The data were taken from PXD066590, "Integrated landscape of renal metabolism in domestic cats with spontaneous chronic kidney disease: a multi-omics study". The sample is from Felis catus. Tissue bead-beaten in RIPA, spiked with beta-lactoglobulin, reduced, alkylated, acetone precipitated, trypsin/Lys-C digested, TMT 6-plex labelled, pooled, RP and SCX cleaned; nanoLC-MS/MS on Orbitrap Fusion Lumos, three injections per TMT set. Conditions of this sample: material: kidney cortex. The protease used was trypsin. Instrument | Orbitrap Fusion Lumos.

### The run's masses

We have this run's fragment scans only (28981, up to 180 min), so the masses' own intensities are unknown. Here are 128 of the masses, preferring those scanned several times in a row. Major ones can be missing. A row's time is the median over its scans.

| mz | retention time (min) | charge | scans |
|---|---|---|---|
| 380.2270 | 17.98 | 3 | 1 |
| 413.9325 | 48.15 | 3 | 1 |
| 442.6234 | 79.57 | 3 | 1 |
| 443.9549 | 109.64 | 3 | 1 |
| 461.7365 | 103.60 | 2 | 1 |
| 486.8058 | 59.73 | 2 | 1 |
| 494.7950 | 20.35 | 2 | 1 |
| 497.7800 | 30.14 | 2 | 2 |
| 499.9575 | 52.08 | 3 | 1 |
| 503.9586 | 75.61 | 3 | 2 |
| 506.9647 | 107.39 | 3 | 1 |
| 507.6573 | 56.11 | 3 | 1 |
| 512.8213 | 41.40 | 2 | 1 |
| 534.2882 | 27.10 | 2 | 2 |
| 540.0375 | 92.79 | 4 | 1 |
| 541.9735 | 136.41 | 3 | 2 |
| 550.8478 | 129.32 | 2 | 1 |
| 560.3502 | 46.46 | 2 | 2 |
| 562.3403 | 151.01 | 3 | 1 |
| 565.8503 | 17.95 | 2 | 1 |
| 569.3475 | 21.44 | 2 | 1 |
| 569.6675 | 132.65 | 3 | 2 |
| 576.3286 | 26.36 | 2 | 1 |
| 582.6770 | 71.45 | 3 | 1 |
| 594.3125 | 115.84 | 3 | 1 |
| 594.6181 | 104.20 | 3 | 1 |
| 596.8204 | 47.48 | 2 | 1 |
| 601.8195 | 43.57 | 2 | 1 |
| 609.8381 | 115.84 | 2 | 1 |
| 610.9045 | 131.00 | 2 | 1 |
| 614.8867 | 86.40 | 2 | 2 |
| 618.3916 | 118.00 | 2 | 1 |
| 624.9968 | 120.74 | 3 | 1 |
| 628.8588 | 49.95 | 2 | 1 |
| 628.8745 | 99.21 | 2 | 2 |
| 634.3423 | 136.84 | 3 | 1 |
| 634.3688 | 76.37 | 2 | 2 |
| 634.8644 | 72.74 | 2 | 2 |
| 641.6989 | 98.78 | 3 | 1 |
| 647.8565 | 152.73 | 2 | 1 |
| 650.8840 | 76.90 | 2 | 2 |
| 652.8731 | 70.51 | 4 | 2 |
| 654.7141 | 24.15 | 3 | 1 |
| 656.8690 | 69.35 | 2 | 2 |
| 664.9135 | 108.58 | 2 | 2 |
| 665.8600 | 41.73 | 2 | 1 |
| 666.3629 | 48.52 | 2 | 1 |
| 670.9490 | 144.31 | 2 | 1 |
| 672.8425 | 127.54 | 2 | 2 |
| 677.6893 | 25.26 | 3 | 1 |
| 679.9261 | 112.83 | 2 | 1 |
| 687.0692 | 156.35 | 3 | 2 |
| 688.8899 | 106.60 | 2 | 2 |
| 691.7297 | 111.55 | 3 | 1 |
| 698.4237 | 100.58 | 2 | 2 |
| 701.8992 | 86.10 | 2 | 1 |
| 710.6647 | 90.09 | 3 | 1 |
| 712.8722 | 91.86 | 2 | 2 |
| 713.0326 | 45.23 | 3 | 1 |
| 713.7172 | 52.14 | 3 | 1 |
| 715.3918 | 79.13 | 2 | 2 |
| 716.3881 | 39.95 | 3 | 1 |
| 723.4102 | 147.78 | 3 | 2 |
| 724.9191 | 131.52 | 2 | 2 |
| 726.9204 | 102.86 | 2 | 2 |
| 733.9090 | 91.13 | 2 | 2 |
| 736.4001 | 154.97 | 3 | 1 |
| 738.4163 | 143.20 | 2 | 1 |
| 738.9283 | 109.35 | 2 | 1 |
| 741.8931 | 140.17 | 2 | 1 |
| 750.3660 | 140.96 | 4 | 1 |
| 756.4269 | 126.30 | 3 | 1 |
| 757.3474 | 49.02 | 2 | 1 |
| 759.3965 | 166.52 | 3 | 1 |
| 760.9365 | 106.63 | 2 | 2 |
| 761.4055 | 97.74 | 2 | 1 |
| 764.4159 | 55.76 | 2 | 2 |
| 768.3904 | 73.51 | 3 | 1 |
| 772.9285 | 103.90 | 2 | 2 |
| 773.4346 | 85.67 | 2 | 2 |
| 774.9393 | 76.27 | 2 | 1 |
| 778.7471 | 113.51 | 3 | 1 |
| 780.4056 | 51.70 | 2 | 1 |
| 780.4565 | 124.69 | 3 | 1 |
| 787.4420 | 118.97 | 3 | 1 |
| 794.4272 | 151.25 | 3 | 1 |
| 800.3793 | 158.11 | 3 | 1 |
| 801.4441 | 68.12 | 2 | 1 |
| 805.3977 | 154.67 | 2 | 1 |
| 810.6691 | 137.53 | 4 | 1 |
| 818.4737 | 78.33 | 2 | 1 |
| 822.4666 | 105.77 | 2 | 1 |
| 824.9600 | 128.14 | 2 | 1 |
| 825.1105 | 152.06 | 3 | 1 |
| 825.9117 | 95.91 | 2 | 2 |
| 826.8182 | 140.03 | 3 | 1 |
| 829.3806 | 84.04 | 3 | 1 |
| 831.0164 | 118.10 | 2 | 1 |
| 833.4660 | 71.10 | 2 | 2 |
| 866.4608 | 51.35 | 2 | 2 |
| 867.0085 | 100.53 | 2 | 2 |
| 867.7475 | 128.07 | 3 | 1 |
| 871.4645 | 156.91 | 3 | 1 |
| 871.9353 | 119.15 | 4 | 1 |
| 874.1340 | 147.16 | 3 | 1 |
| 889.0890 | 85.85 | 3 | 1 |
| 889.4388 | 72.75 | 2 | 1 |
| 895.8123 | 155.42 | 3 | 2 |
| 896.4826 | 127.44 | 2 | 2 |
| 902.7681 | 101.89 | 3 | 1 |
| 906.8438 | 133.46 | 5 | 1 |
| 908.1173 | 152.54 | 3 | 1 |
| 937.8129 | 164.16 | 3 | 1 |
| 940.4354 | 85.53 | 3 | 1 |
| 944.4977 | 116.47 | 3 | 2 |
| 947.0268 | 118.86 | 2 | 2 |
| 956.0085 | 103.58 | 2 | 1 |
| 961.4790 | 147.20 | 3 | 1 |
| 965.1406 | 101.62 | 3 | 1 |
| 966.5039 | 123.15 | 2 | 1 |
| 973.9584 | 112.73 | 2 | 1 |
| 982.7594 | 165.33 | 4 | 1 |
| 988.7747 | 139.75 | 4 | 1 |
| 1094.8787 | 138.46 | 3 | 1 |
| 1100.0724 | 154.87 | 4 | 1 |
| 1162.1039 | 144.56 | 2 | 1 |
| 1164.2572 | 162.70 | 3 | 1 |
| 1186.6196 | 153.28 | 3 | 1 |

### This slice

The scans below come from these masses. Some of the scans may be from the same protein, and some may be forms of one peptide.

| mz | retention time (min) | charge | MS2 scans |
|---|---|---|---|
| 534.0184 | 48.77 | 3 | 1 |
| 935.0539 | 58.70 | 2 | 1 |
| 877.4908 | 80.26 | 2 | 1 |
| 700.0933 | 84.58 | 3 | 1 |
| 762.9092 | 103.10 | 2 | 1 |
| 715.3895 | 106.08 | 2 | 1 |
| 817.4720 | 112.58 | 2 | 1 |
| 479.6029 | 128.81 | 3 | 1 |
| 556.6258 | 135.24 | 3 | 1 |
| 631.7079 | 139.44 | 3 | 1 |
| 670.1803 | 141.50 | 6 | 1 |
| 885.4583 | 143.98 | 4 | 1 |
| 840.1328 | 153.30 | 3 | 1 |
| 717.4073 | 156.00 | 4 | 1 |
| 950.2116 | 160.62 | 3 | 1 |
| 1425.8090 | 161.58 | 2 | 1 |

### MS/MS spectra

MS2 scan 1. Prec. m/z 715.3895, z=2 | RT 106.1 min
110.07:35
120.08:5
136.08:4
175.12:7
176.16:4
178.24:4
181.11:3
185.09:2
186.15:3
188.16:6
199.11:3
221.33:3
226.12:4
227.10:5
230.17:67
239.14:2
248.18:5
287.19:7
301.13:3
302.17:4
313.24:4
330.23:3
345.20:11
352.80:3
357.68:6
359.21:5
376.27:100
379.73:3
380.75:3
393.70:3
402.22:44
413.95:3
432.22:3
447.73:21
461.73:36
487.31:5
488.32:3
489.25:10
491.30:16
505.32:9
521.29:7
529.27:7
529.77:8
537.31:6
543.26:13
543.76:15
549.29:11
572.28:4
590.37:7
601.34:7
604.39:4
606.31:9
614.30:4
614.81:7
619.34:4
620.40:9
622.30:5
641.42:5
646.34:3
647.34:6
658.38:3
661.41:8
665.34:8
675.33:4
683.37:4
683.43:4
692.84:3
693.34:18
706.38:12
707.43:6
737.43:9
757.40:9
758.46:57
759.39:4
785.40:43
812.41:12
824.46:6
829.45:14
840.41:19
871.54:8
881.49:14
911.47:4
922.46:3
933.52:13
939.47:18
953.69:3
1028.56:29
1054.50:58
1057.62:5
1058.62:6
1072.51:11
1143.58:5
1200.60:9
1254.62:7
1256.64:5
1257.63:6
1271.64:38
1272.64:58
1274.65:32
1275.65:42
Best match: [TMT6plex]-GDFGSFVDK[TMT6plex] - almost certain, 99%
Protein: Albumin (ALB, P49064)
Matched peaks: y1 at 376.27, y2 at 491.30, y3 at 590.37, y4 at 737.43, y5 at 824.46, y6 at 881.49, y7 at 1028.56, y8 at 1143.58, b1 at 287.19, b2 at 402.22, b3 at 549.29, b4 at 606.31, b5 at 693.34, b6 at 840.41, b7 at 939.47, b8 at 1054.50, b5-H2O at 675.33, a3 at 521.29, a5 at 665.34, a6 at 812.41, a7 at 911.47, prec-H2O²⁺ at 706.38, immonium F at 120.08, cleaved tag at 230.17

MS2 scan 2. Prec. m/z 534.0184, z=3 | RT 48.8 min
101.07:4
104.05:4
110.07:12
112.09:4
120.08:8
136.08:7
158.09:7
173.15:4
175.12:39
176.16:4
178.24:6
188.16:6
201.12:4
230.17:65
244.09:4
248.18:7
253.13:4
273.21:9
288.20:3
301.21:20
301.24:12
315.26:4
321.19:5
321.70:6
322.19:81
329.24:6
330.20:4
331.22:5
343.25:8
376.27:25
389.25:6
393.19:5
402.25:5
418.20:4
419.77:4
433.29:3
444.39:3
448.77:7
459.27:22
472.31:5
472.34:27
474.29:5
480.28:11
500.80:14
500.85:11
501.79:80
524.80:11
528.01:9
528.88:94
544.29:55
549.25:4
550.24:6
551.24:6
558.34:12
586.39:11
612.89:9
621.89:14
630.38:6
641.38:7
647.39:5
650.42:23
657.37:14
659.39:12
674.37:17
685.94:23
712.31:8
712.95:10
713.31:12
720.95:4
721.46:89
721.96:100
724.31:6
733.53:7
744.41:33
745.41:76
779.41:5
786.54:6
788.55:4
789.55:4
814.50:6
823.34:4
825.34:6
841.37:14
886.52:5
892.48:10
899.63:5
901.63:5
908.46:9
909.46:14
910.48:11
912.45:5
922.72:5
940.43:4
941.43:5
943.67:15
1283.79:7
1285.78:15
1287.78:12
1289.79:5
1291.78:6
Best match: [TMT6plex]-AQDLPLK[TMT6plex]K[TMT6plex] - almost certain, 99%
Protein: Extended synaptotagmin 1 (ESYT1, A0ABI7ZPZ3)
Matched peaks: y1 at 376.27, y2 at 733.53, y4 at 943.67, y4²⁺ at 472.34, y5²⁺ at 528.88, y6²⁺ at 586.39, y7²⁺ at 650.42, b1 at 301.21, b3 at 544.29, b4 at 657.37, b7²⁺ at 612.89, a1 at 273.21, prec-H2O³⁺ at 528.01, immonium Q at 101.07, cleaved tag at 230.17

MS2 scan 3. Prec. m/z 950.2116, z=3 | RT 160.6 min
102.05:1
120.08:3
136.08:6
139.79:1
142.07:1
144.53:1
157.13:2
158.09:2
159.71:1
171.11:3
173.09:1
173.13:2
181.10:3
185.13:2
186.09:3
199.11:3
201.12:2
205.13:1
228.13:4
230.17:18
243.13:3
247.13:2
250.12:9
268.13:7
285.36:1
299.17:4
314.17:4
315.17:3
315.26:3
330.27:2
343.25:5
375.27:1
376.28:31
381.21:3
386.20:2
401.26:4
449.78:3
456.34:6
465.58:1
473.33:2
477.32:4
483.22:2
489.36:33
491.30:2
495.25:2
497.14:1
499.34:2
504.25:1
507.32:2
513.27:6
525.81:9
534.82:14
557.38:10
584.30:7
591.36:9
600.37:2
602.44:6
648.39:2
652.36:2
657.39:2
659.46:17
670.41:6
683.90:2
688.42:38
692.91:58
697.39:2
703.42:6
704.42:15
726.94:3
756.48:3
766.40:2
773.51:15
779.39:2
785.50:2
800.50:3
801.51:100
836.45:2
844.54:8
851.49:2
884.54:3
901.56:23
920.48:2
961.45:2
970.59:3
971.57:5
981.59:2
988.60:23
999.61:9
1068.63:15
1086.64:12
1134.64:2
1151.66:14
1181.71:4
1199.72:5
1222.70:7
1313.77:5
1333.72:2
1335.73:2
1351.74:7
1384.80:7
Best match: [TMT6plex]-IITMLPTSINAIEAYSGANGILK[TMT6plex] - almost certain, 99%
Protein: 3-hydroxyisobutyrate dehydrogenase (HIBADH, A0ABI7XB76)
Matched peaks: y1 at 376.28, y2 at 489.36, y3 at 602.44, y4 at 659.46, y5 at 773.51, y6 at 844.54, y7 at 901.56, y8 at 988.60, y9 at 1151.66, y10 at 1222.70, y11 at 1351.74, b1 at 343.25, b2 at 456.34, b3 at 557.38, b4 at 688.42, b5 at 801.51, b7 at 999.61, b8 at 1086.64, b9 at 1199.72, b10 at 1313.77, b11 at 1384.80, y5-NH3 at 756.48, y7-NH3 at 884.54, y8-H2O at 970.59, y8-NH3 at 971.57, y9-NH3 at 1134.64, y11-H2O at 1333.72, b4-H2O at 670.41, b8-H2O at 1068.63, b9-H2O at 1181.71, a1 at 315.26, internal AI-CO at 157.13, internal NA-CO at 158.09, internal GI at 171.11, internal SI-CO at 173.13, internal PT-H2O at 181.10, internal AI at 185.13, internal NA at 186.09, internal PT at 199.11, internal SI at 201.12, internal IN at 228.13, internal IE at 243.13, internal INA at 299.17, internal AIE at 314.17, internal SIN at 315.17, internal SINA at 386.20, internal PTSIN at 513.27, internal PTSINA at 584.30, immonium E at 102.05, immonium Y at 136.08, cleaved tag at 230.17

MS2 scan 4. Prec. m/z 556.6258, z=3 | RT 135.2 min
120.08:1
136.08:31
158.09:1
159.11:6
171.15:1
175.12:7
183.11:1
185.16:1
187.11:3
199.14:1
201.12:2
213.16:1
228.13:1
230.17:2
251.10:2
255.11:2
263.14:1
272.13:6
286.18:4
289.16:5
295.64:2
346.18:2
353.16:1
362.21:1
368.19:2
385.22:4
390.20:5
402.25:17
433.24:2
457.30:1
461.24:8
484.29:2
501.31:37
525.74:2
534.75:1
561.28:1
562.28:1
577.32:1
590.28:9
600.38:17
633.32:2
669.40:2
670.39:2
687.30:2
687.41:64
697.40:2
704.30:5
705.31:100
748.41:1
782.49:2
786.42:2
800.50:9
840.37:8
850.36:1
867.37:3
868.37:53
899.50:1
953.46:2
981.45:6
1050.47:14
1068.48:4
Best match: [TMT6plex]-C[Carbamidomethyl]AEDYLSVVLNR - almost certain, 99%
Protein: Albumin (ALB, P49064)
Matched peaks: y1 at 175.12, y2 at 289.16, y3 at 402.25, y4 at 501.31, y5 at 600.38, y6 at 687.41, y7 at 800.50, b1 at 390.20, b2 at 461.24, b3 at 590.28, b4 at 705.31, b5 at 868.37, b6 at 981.45, b7 at 1068.48, y1-NH3 at 158.09, y2-NH3 at 272.13, y3-NH3 at 385.22, y4-NH3 at 484.29, y6-H2O at 669.40, y6-NH3 at 670.39, y7-H2O at 782.49, b4-H2O at 687.30, b5-H2O at 850.36, b7-H2O at 1050.47, a1 at 362.21, a2 at 433.24, a3 at 562.28, a5 at 840.37, a6 at 953.46, internal SV-CO at 159.11, internal VV-CO at 171.15, internal LS-H2O at 183.11, internal VL-CO at 185.16, internal SV at 187.11, internal VV at 199.14, internal LS at 201.12, internal VL at 213.16, internal LN at 228.13, internal SVV at 286.18, immonium Y at 136.08, cleaved tag at 230.17

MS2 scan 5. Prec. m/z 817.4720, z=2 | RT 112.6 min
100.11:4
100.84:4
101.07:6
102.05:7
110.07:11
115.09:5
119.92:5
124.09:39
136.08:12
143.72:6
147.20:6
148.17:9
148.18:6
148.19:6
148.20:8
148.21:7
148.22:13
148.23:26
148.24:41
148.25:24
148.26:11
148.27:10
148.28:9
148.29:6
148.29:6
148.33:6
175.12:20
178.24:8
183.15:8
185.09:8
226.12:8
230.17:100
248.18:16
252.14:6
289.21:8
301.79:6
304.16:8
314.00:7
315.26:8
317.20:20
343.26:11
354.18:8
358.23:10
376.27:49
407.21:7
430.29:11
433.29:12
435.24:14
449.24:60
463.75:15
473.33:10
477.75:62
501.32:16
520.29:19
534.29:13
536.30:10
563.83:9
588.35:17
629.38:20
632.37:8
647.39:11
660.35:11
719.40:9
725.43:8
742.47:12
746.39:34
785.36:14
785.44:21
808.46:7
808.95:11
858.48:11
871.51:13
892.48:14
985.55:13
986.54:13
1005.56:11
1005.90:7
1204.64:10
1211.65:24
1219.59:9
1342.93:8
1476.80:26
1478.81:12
Best match: [TMT6plex]-SLAQLENLC[Carbamidomethyl]K[TMT6plex] - almost certain, 99%
Protein: Importin N-terminal domain-containing protein (XPO7, A0ABI7ZA60)
Matched peaks: y1 at 376.27, y2 at 536.30, y5 at 892.48, y6 at 1005.56, y8 at 1204.64, b1 at 317.20, b2 at 430.29, b3 at 501.32, b4 at 629.38, b5 at 742.47, b6 at 871.51, b7 at 985.55, y3-NH3 at 632.37, a1 at 289.21, a3 at 473.33, prec-H2O²⁺ at 808.46, prec-NH3²⁺ at 808.95, immonium Q at 101.07, immonium E at 102.05, cleaved tag at 230.17

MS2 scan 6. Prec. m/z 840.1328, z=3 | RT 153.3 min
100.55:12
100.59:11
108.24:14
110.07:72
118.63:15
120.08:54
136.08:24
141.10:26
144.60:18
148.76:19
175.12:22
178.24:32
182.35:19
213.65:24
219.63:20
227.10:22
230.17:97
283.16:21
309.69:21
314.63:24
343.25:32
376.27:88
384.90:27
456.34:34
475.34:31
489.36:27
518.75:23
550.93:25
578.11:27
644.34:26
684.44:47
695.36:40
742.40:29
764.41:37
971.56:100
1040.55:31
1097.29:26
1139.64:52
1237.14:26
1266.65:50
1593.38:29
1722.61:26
Best match: [TMT6plex]-ILIDTGEPAIPEYIN[Deamidated]C[Carbamidomethyl]LK[TMT6plex] - almost certain, 99%
Protein: Endoribonuclease LACTB2 (LACTB2, A0ABI7W6Y1)
Matched peaks: y1 at 376.27, y2 at 489.36, y4 at 764.41, y6 at 1040.55, y8 at 1266.65, b1 at 343.25, b2 at 456.34, b4 at 684.44, b7 at 971.56, b9 at 1139.64, immonium Y at 136.08, cleaved tag at 230.17

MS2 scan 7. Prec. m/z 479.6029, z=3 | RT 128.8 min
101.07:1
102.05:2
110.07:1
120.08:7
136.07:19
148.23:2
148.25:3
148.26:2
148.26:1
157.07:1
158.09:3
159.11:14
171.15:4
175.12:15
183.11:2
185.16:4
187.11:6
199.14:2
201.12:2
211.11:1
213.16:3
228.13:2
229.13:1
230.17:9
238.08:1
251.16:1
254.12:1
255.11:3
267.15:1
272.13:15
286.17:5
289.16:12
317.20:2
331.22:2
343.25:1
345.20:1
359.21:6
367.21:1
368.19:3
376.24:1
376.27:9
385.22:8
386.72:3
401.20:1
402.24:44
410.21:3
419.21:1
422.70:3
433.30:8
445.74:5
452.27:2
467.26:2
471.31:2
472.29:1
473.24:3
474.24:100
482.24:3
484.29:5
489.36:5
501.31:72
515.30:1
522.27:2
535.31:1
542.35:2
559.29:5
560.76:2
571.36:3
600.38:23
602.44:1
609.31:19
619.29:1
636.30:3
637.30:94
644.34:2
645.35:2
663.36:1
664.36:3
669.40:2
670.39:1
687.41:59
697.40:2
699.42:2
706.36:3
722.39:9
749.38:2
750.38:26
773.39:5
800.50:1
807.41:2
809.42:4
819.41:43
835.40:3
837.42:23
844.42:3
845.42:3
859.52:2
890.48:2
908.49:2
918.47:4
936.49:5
Compared with scan 4, the neutral mass is about 231.07 Da lighter. The peaks in common include that scan's y1, y2, y3, y4, y5, y6 and y7. Shifted by that mass: that scan's b3 to 359.21 (b1 here), b4 to 474.24 (b2 here), b5 to 637.30 (b3 here), b6 to 750.38 (b4 here), b7 to 837.42 (b5 here).
Best match: [TMT6plex]-EDYLSVVLNR - almost certain, 99%
Protein: Albumin (ALB, P49064)
Matched peaks: y1 at 175.12, y2 at 289.16, y3 at 402.24, y4 at 501.31, y4²⁺ at 251.16, y5 at 600.38, y6 at 687.41, y7 at 800.50, b1 at 359.21, b2 at 474.24, b3 at 637.30, b4 at 750.38, b5 at 837.42, b6 at 936.49, y1-NH3 at 158.09, y2-NH3 at 272.13, y3-NH3 at 385.22, y4-NH3 at 484.29, y6-H2O at 669.40, y6-NH3 at 670.39, b3-H2O at 619.29, b5-H2O at 819.41, b6-H2O at 918.47, a1 at 331.22, a3 at 609.31, a4 at 722.39, a5 at 809.42, a6 at 908.49, internal SV-CO at 159.11, internal VV-CO at 171.15, internal LS-H2O at 183.11, internal VL-CO at 185.16, internal SV at 187.11, internal VV at 199.14, internal LS at 201.12, internal VL at 213.16, internal LN at 228.13, internal SVV at 286.17, immonium E at 102.05, immonium Y at 136.07, cleaved tag at 230.17

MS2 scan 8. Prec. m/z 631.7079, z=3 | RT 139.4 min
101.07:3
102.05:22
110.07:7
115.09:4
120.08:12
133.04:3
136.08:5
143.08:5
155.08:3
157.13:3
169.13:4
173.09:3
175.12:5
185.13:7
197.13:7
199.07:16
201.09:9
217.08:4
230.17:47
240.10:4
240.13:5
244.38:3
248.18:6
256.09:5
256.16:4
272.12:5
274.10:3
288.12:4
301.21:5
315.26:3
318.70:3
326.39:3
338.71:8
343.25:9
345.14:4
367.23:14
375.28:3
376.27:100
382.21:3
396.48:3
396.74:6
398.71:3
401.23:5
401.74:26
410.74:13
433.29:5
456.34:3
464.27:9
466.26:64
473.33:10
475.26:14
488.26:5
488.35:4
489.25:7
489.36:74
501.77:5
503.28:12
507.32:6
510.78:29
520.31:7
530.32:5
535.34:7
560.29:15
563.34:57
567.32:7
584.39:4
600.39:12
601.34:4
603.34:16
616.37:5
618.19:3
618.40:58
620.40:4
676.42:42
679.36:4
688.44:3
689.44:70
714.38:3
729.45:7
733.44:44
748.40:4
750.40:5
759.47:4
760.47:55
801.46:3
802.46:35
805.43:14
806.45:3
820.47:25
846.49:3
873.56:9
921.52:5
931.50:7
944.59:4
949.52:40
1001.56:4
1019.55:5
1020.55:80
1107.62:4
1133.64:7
Best match: [TMT6plex]-AYVLGSEALAAELK[TMT6plex] - almost certain, 99%
Protein: Glycerol-3-phosphate phosphatase (PGP, A0ABI7WIH8)
Matched peaks: y1 at 376.27, y2 at 489.36, y3 at 618.40, y4 at 689.44, y5 at 760.47, y6 at 873.56, y7 at 944.59, b1 at 301.21, b2 at 464.27, b3 at 563.34, b4 at 676.42, b5 at 733.44, b6 at 820.47, b7 at 949.52, b8 at 1020.55, b9 at 1133.64, y3-H2O at 600.39, b6-H2O at 802.46, b7-H2O at 931.50, a3 at 535.34, a7 at 921.52, internal AA-CO at 115.09, internal AA at 143.08, internal AL-CO at 157.13, internal EA-CO at 173.09, internal AL at 185.13, internal SE-H2O at 199.07, internal EA at 201.09, internal SE at 217.08, internal GSE-H2O at 256.09, internal ALA at 256.16, internal AAE at 272.12, internal GSE at 274.10, internal SEA at 288.12, internal GSEA at 345.14, immonium E at 102.05, immonium Y at 136.08, cleaved tag at 230.17

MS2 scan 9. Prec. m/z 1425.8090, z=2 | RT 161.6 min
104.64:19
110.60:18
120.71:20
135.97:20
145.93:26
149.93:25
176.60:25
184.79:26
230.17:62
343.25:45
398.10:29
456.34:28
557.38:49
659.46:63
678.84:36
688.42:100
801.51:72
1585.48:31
Best match: [TMT6plex]-IITMLPTSINAIEAYSGAN[Deamidated]GILK[TMT6plex] isolated at M+1 - more likely than not, 80% / something unlisted - less likely, 20%
Protein: 3-hydroxyisobutyrate dehydrogenase (HIBADH, A0ABI7XB76), if the peptide is right
Matched peaks: y4 at 659.46, b1 at 343.25, b2 at 456.34, b3 at 557.38, b4 at 688.42, b5 at 801.51, cleaved tag at 230.17

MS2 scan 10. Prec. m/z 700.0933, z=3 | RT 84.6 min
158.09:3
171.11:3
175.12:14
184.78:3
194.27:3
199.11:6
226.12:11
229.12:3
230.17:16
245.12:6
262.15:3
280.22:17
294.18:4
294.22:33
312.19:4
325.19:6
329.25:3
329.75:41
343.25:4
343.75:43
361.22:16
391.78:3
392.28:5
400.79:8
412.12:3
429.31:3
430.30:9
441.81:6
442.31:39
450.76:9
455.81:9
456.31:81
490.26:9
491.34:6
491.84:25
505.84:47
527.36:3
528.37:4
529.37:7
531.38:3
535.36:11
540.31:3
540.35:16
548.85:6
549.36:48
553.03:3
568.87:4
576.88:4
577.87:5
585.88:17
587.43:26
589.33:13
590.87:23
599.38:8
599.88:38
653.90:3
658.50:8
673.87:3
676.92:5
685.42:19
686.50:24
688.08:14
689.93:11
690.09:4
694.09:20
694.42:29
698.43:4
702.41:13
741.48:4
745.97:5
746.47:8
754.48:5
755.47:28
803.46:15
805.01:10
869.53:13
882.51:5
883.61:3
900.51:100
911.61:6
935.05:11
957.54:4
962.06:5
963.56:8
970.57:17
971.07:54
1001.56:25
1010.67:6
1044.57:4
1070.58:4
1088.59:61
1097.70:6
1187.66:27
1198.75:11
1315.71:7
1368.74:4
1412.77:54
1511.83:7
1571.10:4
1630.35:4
Best match: [TMT6plex]-K[TMT6plex]VPQVSTPTLVEVSR - almost certain, 99%
Protein: Albumin (ALB, P49064)
Matched peaks: y1 at 175.12, y2 at 262.15, y3 at 361.22, y4 at 490.26, y5 at 589.33, y6 at 702.41, y7 at 803.46, y8 at 900.51, y8²⁺ at 450.76, y9 at 1001.56, y10 at 1088.59, y11 at 1187.66, y12 at 1315.71, y13 at 1412.77, y14 at 1511.83, b1 at 587.43, b1²⁺ at 294.22, b2 at 686.50, b2²⁺ at 343.75, b3²⁺ at 392.28, b4 at 911.61, b4²⁺ at 456.31, b5 at 1010.67, b5²⁺ at 505.84, b6 at 1097.70, b6²⁺ at 549.36, b7 at 1198.75, b7²⁺ at 599.88, b10²⁺ at 755.47, b11²⁺ at 805.01, b12²⁺ at 869.53, y1-NH3 at 158.09, y2-NH3 at 245.12, y8-H2O at 882.51, y10-H2O at 1070.58, b6-H2O²⁺ at 540.35, b7-H2O²⁺ at 590.87, b9-H2O²⁺ at 689.93, b10-H2O²⁺ at 746.47, a2 at 658.50, a4 at 883.61, prec-H2O³⁺ at 694.09, prec-NH3³⁺ at 694.42, internal TP-CO at 171.11, internal TP at 199.11, internal PQ at 226.12, internal VE at 229.12, internal PTL-H2O at 294.18, internal PTL at 312.19, internal VPQ at 325.19, cleaved tag at 230.17

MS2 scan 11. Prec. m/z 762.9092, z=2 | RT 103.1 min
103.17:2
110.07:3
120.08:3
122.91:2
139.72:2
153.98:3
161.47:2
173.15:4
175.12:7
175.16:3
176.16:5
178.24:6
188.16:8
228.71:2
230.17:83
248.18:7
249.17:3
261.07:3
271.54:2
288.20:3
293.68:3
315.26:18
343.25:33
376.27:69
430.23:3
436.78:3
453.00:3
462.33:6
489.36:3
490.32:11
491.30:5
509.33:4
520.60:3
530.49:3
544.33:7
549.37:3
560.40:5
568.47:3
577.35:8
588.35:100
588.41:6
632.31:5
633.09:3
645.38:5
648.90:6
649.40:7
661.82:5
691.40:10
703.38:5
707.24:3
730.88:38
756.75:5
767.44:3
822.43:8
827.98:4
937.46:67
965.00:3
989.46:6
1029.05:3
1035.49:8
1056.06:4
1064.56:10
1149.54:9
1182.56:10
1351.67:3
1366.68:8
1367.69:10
Best match: [TMT6plex]-IFSNMDPDK[TMT6plex] - almost certain, 99%
Protein: Endoribonuclease LACTB2 (LACTB2, A0ABI7W6Y1)
Matched peaks: y1 at 376.27, y2 at 491.30, y3 at 588.35, y4 at 703.38, y7 at 1035.49, y8 at 1182.56, b1 at 343.25, b2 at 490.32, b3 at 577.35, b4 at 691.40, b5 at 822.43, b6 at 937.46, b8 at 1149.54, a1 at 315.26, a2 at 462.33, immonium F at 120.08, cleaved tag at 230.17

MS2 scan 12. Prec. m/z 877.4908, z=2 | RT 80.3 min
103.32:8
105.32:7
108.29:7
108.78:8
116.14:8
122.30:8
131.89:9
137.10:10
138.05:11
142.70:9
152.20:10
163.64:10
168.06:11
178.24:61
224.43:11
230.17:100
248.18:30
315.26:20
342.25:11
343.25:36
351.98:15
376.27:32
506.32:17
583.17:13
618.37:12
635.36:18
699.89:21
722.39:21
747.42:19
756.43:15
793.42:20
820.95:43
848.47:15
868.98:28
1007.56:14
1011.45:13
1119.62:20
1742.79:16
Best match: [TMT6plex]-LYESALTENQK[TMT6plex] - almost certain, 99%
Protein: cGMP-dependent protein kinase interacting domain-containing protein (PPP1R12B, A0ABI7Z753)
Matched peaks: y1 at 376.27, y3 at 618.37, y4 at 747.42, y5 at 848.47, y8 at 1119.62, b1 at 343.25, b2 at 506.32, b3 at 635.36, b4 at 722.39, b5 at 793.42, b7 at 1007.56, a1 at 315.26, prec-NH3²⁺ at 868.98, cleaved tag at 230.17

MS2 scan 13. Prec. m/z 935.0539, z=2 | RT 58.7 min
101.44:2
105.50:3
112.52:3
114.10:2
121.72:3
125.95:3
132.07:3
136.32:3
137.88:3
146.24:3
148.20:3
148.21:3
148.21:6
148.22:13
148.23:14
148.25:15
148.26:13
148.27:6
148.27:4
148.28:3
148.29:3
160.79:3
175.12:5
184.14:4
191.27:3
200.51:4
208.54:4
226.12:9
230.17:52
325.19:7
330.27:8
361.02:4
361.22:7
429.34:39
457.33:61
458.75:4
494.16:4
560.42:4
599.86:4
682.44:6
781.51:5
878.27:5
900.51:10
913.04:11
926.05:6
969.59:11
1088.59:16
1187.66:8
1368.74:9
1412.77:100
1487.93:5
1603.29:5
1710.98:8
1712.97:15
Best match: K[TMT6plex]VPQVSTPTLVEVSR - about even, 45% / [TMT6plex]-KVPQVSTPTLVEVSR - less likely, 30% / something unlisted - less likely, 25%
Protein: Albumin (ALB, P49064), if the peptide is right
Matched peaks (first sequence): y1 at 175.12, y3 at 361.22, y8 at 900.51, y10 at 1088.59, y11 at 1187.66, y13 at 1412.77, b2 at 457.33, b4 at 682.44, b5 at 781.51, b7 at 969.59, a1 at 330.27, a2 at 429.34, prec-H2O²⁺ at 926.05, internal PQ at 226.12, internal VPQ at 325.19, cleaved tag at 230.17

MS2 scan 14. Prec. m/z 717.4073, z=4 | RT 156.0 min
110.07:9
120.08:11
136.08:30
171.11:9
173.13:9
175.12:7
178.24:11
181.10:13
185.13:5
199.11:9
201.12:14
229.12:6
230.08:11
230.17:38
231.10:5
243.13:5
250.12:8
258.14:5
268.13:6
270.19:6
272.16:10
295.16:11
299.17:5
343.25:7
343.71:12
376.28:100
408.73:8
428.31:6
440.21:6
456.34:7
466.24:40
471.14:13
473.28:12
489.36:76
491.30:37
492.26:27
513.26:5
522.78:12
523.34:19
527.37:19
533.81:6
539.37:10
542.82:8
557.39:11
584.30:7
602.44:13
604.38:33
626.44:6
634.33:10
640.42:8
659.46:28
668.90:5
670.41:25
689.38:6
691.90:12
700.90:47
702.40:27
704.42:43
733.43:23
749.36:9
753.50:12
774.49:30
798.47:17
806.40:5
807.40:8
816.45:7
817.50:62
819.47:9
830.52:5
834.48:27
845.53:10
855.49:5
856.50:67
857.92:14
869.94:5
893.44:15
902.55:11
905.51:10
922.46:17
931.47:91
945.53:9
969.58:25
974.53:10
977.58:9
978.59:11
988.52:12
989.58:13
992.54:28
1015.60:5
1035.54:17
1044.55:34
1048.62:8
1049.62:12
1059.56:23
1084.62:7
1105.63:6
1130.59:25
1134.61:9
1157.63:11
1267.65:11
Best match: [TMT6plex]-IITM[Oxidation]LPTSINAIEAYSGAN[Deamidated]GILK[TMT6plex] isolated at M+1 - highly likely, 90%
Protein: 3-hydroxyisobutyrate dehydrogenase (HIBADH, A0ABI7XB76)
Matched peaks: y1 at 376.28, y2 at 489.36, y3 at 602.44, y4 at 659.46, y5 at 774.49, y6 at 845.53, y7 at 902.55, y8 at 989.58, b1 at 343.25, b2 at 456.34, b3 at 557.39, b4 at 704.42, b5 at 817.50, b7 at 1015.60, b3-H2O at 539.37, b4-CH4SO at 640.42, b5-CH4SO at 753.50, b8-H2O at 1084.62, internal INA at 299.17, internal PTSIN at 513.26, internal PTSINA at 584.30, immonium Y at 136.08, cleaved tag at 230.17

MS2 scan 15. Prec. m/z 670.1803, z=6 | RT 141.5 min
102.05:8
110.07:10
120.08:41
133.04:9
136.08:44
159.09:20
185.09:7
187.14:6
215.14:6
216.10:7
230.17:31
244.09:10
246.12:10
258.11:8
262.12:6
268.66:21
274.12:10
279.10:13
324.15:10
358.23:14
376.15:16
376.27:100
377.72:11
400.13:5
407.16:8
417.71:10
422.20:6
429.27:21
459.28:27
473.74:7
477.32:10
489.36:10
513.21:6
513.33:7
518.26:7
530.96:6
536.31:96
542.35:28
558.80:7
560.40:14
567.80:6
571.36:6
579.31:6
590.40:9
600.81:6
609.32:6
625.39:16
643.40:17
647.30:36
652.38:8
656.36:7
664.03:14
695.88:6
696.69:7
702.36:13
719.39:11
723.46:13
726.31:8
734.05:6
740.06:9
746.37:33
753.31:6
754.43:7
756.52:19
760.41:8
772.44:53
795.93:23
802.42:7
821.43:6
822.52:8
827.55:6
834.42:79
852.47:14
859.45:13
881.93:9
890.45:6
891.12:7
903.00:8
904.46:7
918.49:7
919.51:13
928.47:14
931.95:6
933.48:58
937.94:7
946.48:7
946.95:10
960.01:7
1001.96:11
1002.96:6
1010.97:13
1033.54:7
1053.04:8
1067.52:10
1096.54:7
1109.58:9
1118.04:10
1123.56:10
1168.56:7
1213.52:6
Best match: [TMT6plex]-QALTEFNTTIQEIVVTHWHHDHTGGIGDIC[Carbamidomethyl]K[TMT6plex] - highly likely, 90%
Protein: Endoribonuclease LACTB2 (LACTB2, A0ABI7W6Y1)
Matched peaks: y1 at 376.27, y2 at 536.31, y2²⁺ at 268.66, y5 at 821.43, b1 at 358.23, b2 at 429.27, b3 at 542.35, b4 at 643.40, b5 at 772.44, b6 at 919.51, b7 at 1033.54, b4-H2O at 625.39, b5-H2O at 754.43, internal TGG at 216.10, immonium E at 102.05, immonium H at 110.07, immonium F at 120.08, immonium C(cam) at 133.04, immonium W at 159.09, cleaved tag at 230.17

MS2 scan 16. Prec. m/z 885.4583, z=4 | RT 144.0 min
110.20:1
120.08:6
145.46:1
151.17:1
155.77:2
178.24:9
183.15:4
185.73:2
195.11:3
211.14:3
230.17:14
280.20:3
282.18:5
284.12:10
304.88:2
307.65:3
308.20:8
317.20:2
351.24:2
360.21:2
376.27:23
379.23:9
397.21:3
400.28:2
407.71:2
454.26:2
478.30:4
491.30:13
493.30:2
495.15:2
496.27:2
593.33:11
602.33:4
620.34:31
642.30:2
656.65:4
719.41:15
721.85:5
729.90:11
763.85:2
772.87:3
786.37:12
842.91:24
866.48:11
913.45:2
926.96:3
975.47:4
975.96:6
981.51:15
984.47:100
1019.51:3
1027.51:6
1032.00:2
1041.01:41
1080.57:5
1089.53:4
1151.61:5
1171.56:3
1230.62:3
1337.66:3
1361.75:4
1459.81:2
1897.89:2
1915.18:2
Best match: [TMT6plex]-SHC[Carbamidomethyl]ISEVERDELPADLPPLAVDFVEDK[TMT6plex] - almost certain, 99%
Protein: Albumin (ALB, P49064)
Matched peaks: y1 at 376.27, y2 at 491.30, y3 at 620.34, y4 at 719.41, y4²⁺ at 360.21, y5 at 866.48, y6 at 981.51, y7 at 1080.57, y8 at 1151.61, y10 at 1361.75, y11²⁺ at 729.90, b1 at 317.20, b2 at 454.26, b3²⁺ at 307.65, b5²⁺ at 407.71, b8 at 1171.56, b10²⁺ at 721.85, b11²⁺ at 786.37, b12²⁺ at 842.91, b14²⁺ at 926.96, b15²⁺ at 984.47, b15³⁺ at 656.65, b16²⁺ at 1041.01, b17²⁺ at 1089.53, y3-H2O at 602.33, b15-H2O²⁺ at 975.47, b15-NH3²⁺ at 975.96, b16-H2O²⁺ at 1032.00, internal LP-CO at 183.15, internal PP at 195.11, internal LP at 211.14, internal LPA at 282.18, internal PAD at 284.12, internal LPP at 308.20, internal PPLA at 379.23, internal LPAD at 397.21, internal PPLAV at 478.30, internal PLAVD at 496.27, internal PPLAVD at 593.33, immonium F at 120.08, cleaved tag at 230.17

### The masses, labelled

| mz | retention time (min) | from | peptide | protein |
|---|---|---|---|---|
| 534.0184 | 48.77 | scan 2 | [TMT6plex]-AQDLPLK[TMT6plex]K[TMT6plex] | ESYT1 |
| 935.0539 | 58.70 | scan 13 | K[TMT6plex]VPQVSTPTLVEVSR (only a guess) | ALB, if the peptide is right |
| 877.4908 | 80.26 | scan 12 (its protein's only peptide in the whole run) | [TMT6plex]-LYESALTENQK[TMT6plex] | PPP1R12B (rests on one peptide) |
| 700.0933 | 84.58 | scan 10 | [TMT6plex]-K[TMT6plex]VPQVSTPTLVEVSR | ALB |
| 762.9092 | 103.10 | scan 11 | [TMT6plex]-IFSNMDPDK[TMT6plex] | LACTB2 |
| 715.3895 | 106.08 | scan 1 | [TMT6plex]-GDFGSFVDK[TMT6plex] | ALB |
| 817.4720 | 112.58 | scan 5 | [TMT6plex]-SLAQLENLC[Carbamidomethyl]K[TMT6plex] | XPO7 |
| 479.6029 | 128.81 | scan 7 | [TMT6plex]-EDYLSVVLNR | ALB |
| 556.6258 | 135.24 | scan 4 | [TMT6plex]-C[Carbamidomethyl]AEDYLSVVLNR | ALB |
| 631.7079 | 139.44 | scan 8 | [TMT6plex]-AYVLGSEALAAELK[TMT6plex] | PGP |
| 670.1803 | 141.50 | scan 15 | [TMT6plex]-QALTEFNTTIQEIVVTHWHHDHTGGIGDIC[Carbamidomethyl]K[TMT6plex] | LACTB2 |
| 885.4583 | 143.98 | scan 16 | [TMT6plex]-SHC[Carbamidomethyl]ISEVERDELPADLPPLAVDFVEDK[TMT6plex] | ALB |
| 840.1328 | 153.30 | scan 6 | [TMT6plex]-ILIDTGEPAIPEYIN[Deamidated]C[Carbamidomethyl]LK[TMT6plex] | LACTB2 |
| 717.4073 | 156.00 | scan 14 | [TMT6plex]-IITM[Oxidation]LPTSINAIEAYSGAN[Deamidated]GILK[TMT6plex] isolated at M+1 | HIBADH |
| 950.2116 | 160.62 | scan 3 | [TMT6plex]-IITMLPTSINAIEAYSGANGILK[TMT6plex] | HIBADH |
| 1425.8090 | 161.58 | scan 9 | [TMT6plex]-IITMLPTSINAIEAYSGAN[Deamidated]GILK[TMT6plex] isolated at M+1 (uncertain) | HIBADH, if the peptide is right |

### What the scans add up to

- Scans 1, 4, 7, 10 and 16: 5 peptides of Albumin (ALB, P49064). These scans cover residues 311-337, 438-452, 472-483 and 573-581 of its 608 residues. Scan 13 may belong here too.
- Scans 6, 11 and 15: 3 peptides of Endoribonuclease LACTB2 (LACTB2, A0ABI7W6Y1). These scans cover residues 43-91 and 274-282 of its 288 residues.